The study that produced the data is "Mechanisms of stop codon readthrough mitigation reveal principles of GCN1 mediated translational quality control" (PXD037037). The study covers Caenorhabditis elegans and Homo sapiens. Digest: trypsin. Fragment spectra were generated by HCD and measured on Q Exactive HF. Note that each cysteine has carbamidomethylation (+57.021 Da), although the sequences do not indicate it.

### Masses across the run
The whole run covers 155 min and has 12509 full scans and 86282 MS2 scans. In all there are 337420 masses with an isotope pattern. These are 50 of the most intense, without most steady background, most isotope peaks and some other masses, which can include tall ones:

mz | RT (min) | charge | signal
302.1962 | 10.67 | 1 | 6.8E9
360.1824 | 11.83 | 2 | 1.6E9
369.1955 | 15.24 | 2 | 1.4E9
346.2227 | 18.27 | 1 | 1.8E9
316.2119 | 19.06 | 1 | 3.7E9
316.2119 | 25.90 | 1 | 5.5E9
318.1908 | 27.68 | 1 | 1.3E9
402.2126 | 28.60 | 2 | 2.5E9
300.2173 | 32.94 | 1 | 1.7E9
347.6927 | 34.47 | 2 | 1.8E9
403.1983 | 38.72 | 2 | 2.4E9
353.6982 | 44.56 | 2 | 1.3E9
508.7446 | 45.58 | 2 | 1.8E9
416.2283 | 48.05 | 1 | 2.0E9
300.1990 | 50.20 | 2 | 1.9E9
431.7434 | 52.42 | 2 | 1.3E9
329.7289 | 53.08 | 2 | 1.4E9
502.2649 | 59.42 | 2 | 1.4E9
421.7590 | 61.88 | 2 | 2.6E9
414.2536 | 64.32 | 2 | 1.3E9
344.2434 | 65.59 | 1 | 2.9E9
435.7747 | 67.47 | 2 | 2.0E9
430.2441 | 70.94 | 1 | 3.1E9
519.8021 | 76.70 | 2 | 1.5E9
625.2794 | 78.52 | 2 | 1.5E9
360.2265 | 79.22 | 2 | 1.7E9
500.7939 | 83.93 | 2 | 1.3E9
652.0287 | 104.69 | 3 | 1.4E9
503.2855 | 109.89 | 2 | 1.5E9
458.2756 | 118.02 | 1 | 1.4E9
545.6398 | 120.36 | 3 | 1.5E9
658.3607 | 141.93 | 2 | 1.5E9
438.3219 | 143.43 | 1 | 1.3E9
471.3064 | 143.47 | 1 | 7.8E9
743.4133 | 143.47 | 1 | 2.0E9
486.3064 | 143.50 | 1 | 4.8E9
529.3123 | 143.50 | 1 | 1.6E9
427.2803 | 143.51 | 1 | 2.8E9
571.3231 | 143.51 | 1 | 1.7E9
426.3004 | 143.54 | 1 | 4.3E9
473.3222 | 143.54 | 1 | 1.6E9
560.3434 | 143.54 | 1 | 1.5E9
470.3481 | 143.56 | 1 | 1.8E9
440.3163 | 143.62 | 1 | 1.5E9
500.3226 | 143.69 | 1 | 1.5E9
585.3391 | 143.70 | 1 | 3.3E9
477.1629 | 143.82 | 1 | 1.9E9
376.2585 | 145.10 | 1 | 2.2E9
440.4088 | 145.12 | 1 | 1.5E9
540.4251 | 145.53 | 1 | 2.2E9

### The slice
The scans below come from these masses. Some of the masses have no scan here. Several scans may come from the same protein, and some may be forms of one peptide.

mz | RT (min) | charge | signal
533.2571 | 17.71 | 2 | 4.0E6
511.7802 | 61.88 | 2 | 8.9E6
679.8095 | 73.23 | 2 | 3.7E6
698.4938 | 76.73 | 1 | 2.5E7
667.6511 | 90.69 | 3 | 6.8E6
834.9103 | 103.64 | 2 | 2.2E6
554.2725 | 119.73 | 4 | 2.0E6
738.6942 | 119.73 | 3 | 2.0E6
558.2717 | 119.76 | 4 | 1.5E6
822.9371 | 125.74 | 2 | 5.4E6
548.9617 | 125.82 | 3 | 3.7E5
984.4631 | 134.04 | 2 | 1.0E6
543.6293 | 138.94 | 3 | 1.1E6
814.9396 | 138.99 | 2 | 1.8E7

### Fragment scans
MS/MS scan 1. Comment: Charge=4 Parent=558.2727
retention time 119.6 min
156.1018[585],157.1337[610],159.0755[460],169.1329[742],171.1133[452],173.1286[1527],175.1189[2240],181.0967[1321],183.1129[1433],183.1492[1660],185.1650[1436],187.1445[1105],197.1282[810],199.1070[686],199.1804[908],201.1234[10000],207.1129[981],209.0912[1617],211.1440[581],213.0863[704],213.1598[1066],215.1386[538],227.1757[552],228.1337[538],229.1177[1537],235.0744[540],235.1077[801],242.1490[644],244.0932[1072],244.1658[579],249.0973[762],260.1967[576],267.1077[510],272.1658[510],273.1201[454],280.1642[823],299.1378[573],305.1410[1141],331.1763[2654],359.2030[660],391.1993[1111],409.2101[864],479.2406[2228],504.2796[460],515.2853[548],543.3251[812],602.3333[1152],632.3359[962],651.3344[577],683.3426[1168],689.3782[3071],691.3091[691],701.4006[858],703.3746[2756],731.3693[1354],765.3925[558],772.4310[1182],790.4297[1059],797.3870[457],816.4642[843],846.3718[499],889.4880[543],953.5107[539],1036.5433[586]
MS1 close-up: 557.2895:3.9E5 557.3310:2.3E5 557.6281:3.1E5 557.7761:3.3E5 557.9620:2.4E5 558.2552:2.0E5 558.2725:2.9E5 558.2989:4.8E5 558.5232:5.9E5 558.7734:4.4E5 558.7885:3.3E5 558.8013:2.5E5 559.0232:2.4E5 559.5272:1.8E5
Matched peaks: y_1 at 175.1189, y_3 at 391.1993, y_4 at 504.2796, y_5 at 632.3359, y_6 at 703.3746, y_7 at 816.4642, y_8 at 953.5107, y_11++ at 683.3426, y_13++ at 797.3870, b_2 at 229.1177, y_13-CH4SO++ at 765.3925, a_2 at 201.1234
First choice: DLSSSFVEHQM(+15.99)HIAQLSER
Estimated confidence: 0.99
Protein: Cation-transporting P-type ATPase N-terminal domain-containing protein (catp-3, O16331)

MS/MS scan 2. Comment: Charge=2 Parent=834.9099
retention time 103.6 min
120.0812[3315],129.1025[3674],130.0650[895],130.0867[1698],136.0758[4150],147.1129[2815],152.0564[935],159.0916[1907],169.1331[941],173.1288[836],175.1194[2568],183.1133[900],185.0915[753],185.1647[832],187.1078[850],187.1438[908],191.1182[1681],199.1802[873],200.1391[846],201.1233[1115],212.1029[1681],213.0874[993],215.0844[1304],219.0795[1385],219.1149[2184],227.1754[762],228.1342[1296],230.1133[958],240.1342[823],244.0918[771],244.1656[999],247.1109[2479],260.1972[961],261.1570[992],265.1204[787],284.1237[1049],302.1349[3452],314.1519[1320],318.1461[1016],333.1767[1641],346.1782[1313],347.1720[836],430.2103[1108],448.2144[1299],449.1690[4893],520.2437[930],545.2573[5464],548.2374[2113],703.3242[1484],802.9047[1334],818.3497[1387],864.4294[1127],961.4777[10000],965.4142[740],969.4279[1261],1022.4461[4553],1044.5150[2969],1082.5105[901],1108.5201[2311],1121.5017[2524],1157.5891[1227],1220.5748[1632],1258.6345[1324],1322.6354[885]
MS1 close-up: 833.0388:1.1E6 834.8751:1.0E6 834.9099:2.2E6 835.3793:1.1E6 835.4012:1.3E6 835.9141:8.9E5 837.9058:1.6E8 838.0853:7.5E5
Matched peaks: y_1 at 175.1194, y_7 at 864.4294, y_8 at 961.4777, y_9 at 1108.5201, y_11 at 1322.6354, b_2 at 219.1149, b_3 at 347.1720, b_4 at 448.2144, y_9-CH4SO at 1044.5150, b_4-H2O at 430.2103, a_2 at 191.1182, parent-CH4SO++ at 802.9047, immonium F at 120.0812
First choice: AFQTLM(+15.99)PTSCQ(+0.98)VIR
Estimated confidence: 0.90
Protein: Cation-transporting P-type ATPase N-terminal domain-containing protein (catp-3, O16331)

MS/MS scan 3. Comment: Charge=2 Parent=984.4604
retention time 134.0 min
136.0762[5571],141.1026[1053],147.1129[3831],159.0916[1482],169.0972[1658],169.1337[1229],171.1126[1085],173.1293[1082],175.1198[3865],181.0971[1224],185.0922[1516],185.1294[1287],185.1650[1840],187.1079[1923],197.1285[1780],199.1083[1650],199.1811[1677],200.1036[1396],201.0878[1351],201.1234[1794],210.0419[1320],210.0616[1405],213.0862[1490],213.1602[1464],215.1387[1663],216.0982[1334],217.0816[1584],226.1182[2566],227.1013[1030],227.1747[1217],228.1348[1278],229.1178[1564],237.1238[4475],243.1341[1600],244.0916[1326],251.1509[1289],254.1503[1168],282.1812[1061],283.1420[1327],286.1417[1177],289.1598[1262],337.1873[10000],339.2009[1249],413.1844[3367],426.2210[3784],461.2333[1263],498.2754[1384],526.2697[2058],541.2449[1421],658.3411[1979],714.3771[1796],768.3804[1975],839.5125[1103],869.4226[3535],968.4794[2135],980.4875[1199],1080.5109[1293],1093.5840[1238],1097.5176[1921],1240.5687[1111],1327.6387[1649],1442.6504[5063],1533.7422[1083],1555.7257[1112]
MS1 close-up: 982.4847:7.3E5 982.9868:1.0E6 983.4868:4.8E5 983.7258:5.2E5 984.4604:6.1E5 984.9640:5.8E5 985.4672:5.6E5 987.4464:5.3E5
Matched peaks: y_1 at 175.1198, y_2 at 289.1598, y_3 at 426.2210, y_4 at 541.2449, y_6 at 768.3804, y_7 at 869.4226, y_8 at 968.4794, y_9 at 1097.5176, y_11 at 1327.6387, y_12 at 1442.6504, y_13 at 1555.7257, b_4 at 413.1844, b_5 at 526.2697, y_9-NH3 at 1080.5109, a_2 at 197.1285, a_3 at 254.1503, a_5 at 498.2754
First choice: (-17.03)-QIGMIDTEEVTNLDHNR
Estimated confidence: 0.99
Protein: Cation-transporting P-type ATPase N-terminal domain-containing protein (catp-3, O16331)

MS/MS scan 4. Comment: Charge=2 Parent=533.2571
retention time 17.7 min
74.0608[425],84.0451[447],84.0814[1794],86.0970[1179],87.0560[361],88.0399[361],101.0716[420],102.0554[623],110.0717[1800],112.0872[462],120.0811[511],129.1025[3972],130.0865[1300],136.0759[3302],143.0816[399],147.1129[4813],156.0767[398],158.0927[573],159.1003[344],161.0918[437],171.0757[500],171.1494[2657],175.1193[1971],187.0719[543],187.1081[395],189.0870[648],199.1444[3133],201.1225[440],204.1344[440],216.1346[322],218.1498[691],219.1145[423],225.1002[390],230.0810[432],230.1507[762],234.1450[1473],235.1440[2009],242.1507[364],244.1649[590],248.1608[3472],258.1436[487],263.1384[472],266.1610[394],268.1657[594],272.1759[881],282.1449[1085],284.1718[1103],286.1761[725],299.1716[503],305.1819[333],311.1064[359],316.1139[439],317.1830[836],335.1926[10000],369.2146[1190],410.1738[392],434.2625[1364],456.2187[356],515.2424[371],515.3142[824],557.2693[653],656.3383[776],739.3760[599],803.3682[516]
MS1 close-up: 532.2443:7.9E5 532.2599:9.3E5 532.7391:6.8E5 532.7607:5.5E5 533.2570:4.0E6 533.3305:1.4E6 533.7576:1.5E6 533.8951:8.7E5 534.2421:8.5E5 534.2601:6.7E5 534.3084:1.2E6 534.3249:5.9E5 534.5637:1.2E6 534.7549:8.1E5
Matched peaks: y_1 at 147.1129, y_2 at 284.1718, y_4 at 456.2187, y_5 at 557.2693, y_6 at 656.3383, y_7 at 803.3682, b_2 at 263.1384, b_3 at 410.1738, y_1-H2O at 129.1025, y_1-NH3 at 130.0865, y_2-H2O at 266.1610, y_7-CH4SO at 739.3760, a_2 at 235.1440, internal VTG at 258.1436, immonium T at 74.0608, immonium K-NH3 at 84.0814, immonium D at 88.0399, immonium H at 110.0717, immonium Y at 136.0759
First choice: VYM(+15.99)VTGDHK
Estimated confidence: 0.99
Protein: Cation-transporting P-type ATPase N-terminal domain-containing protein (catp-3, O16331)

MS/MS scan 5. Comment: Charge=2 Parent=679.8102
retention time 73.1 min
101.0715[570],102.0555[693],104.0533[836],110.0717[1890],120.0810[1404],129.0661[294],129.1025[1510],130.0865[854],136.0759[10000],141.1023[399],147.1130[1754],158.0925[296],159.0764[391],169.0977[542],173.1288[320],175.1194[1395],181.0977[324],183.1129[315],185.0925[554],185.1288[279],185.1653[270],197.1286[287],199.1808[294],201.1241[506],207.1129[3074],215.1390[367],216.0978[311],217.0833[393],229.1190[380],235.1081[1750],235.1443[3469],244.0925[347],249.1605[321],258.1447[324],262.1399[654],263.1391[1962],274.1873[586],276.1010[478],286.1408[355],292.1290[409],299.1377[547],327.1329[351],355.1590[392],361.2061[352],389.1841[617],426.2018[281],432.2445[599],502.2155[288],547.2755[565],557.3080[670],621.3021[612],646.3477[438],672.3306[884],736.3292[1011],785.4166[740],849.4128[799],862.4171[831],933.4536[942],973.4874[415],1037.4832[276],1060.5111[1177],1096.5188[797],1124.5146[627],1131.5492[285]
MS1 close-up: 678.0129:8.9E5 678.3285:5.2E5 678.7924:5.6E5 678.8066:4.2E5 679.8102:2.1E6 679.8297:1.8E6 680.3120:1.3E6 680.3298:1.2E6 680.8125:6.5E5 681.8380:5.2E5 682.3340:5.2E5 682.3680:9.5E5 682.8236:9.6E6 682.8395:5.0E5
Matched peaks: y_1 at 175.1194, y_2 at 274.1873, y_5 at 621.3021, y_6 at 736.3292, y_7 at 849.4128, y_9 at 1037.4832, y_10 at 1124.5146, b_2 at 235.1081, y_1-NH3 at 158.0925, y_5-CH4SO at 557.3080, y_6-CH4SO at 672.3306, y_7-CH4SO at 785.4166, y_10-CH4SO at 1060.5111, y_11-CH4SO at 1131.5492, a_2 at 207.1129, internal ASG at 216.0978, internal SGM at 276.1010, internal SGML at 389.1841, immonium E at 102.0555, immonium M at 104.0533, immonium Y at 136.0759
First choice: YASGMLDAM(+15.99)EVR
Estimated confidence: 0.99
Protein: Cation-transporting P-type ATPase N-terminal domain-containing protein (catp-3, O16331)
Further peaks fit a co-eluting peptide: VYYASEVDAVDK (2+, m/z 679.83): y_1 at 147.1130, y_2 at 262.1399, b_2 at 263.1391, y_3 at 361.2061, b_3 at 426.2018, y_4 at 432.2445, y_5 at 547.2755, y_8 at 862.4171, y_9 at 933.4536, y_10 at 1096.5188

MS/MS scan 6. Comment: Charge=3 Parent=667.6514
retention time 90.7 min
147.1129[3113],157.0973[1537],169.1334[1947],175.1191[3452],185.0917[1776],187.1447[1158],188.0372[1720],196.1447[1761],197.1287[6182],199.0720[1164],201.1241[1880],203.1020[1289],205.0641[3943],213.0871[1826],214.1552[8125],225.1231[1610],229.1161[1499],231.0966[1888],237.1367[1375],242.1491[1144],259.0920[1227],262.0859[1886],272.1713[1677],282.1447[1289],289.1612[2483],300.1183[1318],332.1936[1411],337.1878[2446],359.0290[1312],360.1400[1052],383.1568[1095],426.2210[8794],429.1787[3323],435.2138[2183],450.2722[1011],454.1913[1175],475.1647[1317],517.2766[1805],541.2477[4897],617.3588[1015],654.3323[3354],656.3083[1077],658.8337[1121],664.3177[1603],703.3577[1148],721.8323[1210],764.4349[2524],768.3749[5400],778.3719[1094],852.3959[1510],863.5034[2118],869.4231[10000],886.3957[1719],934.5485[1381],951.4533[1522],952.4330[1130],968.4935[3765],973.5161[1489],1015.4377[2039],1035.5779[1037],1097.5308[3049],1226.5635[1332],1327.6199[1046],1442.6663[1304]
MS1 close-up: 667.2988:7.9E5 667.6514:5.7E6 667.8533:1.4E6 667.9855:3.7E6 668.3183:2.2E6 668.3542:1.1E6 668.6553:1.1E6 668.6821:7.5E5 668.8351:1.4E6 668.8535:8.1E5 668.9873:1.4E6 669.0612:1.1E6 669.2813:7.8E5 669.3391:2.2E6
Against scan 3, the neutral mass is about 33.03 Da heavier. Recurring here: scan 3's y_3, y_4, y_6, y_7, y_8, y_9, y_11 and y_12.
Matched peaks: y_1 at 175.1191, y_2 at 289.1612, y_3 at 426.2210, y_4 at 541.2477, y_5 at 654.3323, y_6 at 768.3749, y_7 at 869.4231, y_7++ at 435.2138, y_8 at 968.4935, y_9 at 1097.5308, y_10 at 1226.5635, y_11 at 1327.6199, y_11++ at 664.3177, y_12 at 1442.6663, y_12++ at 721.8323, y_13++ at 778.3719, b_2 at 242.1491, y_7-NH3 at 852.3959, y_8-NH3 at 951.4533, b_2-NH3 at 225.1231, b_3-NH3 at 282.1447, b_4-NH3 at 429.1787, b_6-H2O at 656.3083, b_8-H2O at 886.3957, b_9-H2O at 1015.4377, a_2 at 214.1552, internal VT at 201.1241, internal TE-CO at 203.1020, internal GM(+15.99) at 205.0641, internal TE-H2O at 213.0871, internal ID at 229.1161, internal TE at 231.0966, internal EE at 259.0920, internal TEE at 360.1400, internal DTEE at 475.1647
First choice: QIGM(+15.99)IDTEEVTNLDHNR
Estimated confidence: 0.99
Protein: Cation-transporting P-type ATPase N-terminal domain-containing protein (catp-3, O16331)

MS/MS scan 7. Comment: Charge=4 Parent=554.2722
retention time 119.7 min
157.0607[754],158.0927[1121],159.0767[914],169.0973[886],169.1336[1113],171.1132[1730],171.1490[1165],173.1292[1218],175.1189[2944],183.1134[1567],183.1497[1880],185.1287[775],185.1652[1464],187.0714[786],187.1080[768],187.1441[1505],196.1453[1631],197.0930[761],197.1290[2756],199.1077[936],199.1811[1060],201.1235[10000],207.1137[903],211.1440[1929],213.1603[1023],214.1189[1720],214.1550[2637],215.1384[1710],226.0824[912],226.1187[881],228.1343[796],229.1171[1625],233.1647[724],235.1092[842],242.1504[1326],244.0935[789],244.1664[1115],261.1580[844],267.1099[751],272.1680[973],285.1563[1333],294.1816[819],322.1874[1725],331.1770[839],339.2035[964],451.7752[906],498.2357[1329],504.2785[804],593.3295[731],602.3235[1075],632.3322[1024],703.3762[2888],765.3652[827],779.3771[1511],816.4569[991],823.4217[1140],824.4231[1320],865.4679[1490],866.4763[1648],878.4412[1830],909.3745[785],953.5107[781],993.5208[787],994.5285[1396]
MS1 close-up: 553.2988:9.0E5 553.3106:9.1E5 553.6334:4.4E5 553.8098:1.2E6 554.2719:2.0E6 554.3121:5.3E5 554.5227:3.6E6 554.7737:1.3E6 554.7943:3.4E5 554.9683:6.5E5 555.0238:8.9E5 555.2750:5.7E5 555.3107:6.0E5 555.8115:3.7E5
Relative to scan 1, this peptide measures about 16.00 Da lighter. Recurring here: scan 1's b_2, y_1, y_4, y_5, y_6, y_7 and y_8.
Matched peaks: y_1 at 175.1189, y_4 at 504.2785, y_5 at 632.3322, y_6 at 703.3762, y_7 at 816.4569, y_8 at 953.5107, b_2 at 229.1171, y_1-NH3 at 158.0927, a_2 at 201.1235, internal HIA at 322.1874
First choice: DLSSSFVEHQMHIAQLSER
Estimated confidence: 0.90
Protein: Cation-transporting P-type ATPase N-terminal domain-containing protein (catp-3, O16331)

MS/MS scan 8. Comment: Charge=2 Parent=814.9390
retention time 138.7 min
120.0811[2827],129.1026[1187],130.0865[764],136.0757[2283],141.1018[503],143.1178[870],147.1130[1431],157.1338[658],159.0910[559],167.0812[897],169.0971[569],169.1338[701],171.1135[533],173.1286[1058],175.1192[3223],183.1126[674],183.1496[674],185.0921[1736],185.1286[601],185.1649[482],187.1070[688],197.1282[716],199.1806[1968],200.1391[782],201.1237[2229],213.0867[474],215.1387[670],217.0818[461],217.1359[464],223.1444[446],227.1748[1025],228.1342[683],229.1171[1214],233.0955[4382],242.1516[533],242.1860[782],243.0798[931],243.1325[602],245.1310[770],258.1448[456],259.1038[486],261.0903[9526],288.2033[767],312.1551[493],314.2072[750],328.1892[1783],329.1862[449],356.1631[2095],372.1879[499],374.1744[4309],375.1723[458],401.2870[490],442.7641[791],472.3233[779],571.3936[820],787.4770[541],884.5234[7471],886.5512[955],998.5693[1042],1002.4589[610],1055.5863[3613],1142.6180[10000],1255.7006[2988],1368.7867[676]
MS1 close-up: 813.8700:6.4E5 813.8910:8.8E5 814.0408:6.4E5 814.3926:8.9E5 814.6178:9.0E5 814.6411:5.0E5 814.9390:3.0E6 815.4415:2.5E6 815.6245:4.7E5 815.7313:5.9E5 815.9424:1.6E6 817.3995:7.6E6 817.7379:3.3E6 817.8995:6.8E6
Matched peaks: y_1 at 175.1192, y_2 at 288.2033, y_3 at 401.2870, y_4 at 472.3233, y_5 at 571.3936, y_8 at 884.5234, y_8++ at 442.7641, y_9 at 998.5693, y_10 at 1055.5863, y_11 at 1142.6180, y_12 at 1255.7006, y_13 at 1368.7867, b_2 at 261.0903, b_3 at 374.1744, b_2-H2O at 243.0798, b_3-H2O at 356.1631, a_2 at 233.0955, internal VA-CO at 143.1178, internal AL-CO at 157.1338, internal PS-H2O at 167.0812, internal VA at 171.1135, internal IS-CO at 173.1286, internal IS-H2O at 183.1126, internal PS at 185.0921, internal AL at 185.1286, internal LI-CO at 199.1806, internal IS at 201.1237, internal SE at 217.0818, internal ML-CO at 217.1359, internal LI at 227.1748, internal EV at 229.1171, internal ML at 245.1310, internal ISG at 258.1448, internal SGN at 259.1038, internal LIS at 314.2072, internal ISGN at 372.1879
First choice: EMLISGNPSEVALLR
Estimated confidence: 0.99
Protein: Cation-transporting P-type ATPase N-terminal domain-containing protein (catp-3, O16331)

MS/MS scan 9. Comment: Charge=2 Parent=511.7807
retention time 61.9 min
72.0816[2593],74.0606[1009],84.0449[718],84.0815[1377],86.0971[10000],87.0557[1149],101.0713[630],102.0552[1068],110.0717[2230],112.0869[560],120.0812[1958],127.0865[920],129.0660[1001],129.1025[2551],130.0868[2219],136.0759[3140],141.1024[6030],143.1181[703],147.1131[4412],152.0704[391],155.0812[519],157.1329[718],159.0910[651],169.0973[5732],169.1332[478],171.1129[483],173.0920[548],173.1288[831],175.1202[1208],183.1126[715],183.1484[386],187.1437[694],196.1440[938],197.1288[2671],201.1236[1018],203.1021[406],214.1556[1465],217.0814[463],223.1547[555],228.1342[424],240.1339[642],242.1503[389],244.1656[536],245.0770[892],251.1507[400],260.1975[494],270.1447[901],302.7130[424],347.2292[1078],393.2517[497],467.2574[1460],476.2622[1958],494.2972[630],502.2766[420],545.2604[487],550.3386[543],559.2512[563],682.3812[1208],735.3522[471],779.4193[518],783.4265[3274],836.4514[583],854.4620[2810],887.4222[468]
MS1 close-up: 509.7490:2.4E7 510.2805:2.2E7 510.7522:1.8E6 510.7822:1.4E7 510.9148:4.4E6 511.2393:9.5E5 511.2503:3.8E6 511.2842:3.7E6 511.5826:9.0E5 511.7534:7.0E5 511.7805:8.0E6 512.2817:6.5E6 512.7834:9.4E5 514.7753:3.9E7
Matched peaks: y_1 at 147.1131, y_2 at 260.1975, y_3 at 347.2292, y_4 at 494.2972, y_6 at 682.3812, y_7 at 783.4265, y_8 at 854.4620, y_9++ at 476.2622, b_2 at 169.0973, b_3 at 240.1339, y_1-H2O at 129.1025, y_1-NH3 at 130.0868, y_8-H2O at 836.4514, y_9-H2O++ at 467.2574, a_2 at 141.1024, internal AT-H2O at 155.0812, internal AT at 173.0920, internal SI-CO at 173.1288, internal SI-H2O at 183.1126, internal SI at 201.1236, internal PAT at 270.1447, immonium T at 74.0606, immonium K-NH3 at 84.0815, immonium L/I at 86.0971, immonium F at 120.0812
First choice: APATSTFSIK
Estimated confidence: 0.99
Protein: Cation-transporting P-type ATPase N-terminal domain-containing protein (catp-3, O16331)

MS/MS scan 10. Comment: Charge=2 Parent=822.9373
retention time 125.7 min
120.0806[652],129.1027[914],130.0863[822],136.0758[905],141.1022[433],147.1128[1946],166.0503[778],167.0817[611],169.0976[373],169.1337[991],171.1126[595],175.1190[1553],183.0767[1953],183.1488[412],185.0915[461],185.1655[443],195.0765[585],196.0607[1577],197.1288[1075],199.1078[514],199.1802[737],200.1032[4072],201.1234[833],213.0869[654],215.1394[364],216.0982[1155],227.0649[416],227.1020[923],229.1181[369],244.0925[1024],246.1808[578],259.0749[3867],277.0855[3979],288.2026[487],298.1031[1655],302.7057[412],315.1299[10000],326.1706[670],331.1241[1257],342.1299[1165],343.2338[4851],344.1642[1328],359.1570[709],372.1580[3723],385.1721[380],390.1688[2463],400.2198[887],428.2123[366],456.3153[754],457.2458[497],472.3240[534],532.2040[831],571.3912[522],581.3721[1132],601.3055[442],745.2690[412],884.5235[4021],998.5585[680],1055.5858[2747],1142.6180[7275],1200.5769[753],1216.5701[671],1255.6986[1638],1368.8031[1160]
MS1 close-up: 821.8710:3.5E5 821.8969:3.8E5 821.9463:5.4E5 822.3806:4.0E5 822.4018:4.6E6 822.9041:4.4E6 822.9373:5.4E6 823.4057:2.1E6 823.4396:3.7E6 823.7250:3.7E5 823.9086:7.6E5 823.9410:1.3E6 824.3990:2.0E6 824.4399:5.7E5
Against scan 8, this peptide measures about 16.00 Da heavier. Recurring here: scan 8's y_2, y_4, y_5, y_8, y_9, y_10, y_11 and y_12. Moved by the same mass: scan 8's b_2 to 277.0855, b_3 to 390.1688.
Matched peaks: y_1 at 175.1190, y_2 at 288.2026, y_4 at 472.3240, y_5 at 571.3912, y_8 at 884.5235, y_9 at 998.5585, y_10 at 1055.5858, y_11 at 1142.6180, y_12 at 1255.6986, b_2 at 277.0855, b_3 at 390.1688, b_2-CH4SO at 213.0869, b_2-H2O at 259.0749, b_3-CH4SO at 326.1706, b_3-H2O at 372.1580
First choice: EM(+15.99)LISGNPSEVALLR
Estimated confidence: 0.99
Protein: Cation-transporting P-type ATPase N-terminal domain-containing protein (catp-3, O16331)

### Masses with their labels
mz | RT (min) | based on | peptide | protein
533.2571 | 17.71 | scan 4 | VYM(+15.99)VTGDHK | catp-3
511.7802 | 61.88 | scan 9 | APATSTFSIK | catp-3
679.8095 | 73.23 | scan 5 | YASGMLDAM(+15.99)EVR | catp-3
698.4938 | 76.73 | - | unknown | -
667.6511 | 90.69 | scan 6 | QIGM(+15.99)IDTEEVTNLDHNR | catp-3
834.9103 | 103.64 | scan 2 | AFQTLM(+15.99)PTSCQ(+0.98)VIR | catp-3
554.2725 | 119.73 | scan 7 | DLSSSFVEHQMHIAQLSER | catp-3
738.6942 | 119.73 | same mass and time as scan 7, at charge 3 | DLSSSFVEHQMHIAQLSER | catp-3
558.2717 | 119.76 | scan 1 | DLSSSFVEHQM(+15.99)HIAQLSER | catp-3
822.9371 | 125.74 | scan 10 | EM(+15.99)LISGNPSEVALLR | catp-3
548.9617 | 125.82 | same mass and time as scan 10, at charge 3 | EM(+15.99)LISGNPSEVALLR | catp-3
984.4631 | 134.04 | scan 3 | (-17.03)-QIGMIDTEEVTNLDHNR | catp-3
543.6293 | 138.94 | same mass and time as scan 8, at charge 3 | EMLISGNPSEVALLR | catp-3
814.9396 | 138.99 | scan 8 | EMLISGNPSEVALLR | catp-3

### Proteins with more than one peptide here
- Scans 1, 2, 3, 4, 5, 6, 7, 8, 9 and 10: 7 peptides of Cation-transporting P-type ATPase N-terminal domain-containing protein (catp-3, O16331). These scans cover residues 32-50, 159-172, 475-501, 603-612, 651-659 and 668-684 of its 1054 residues.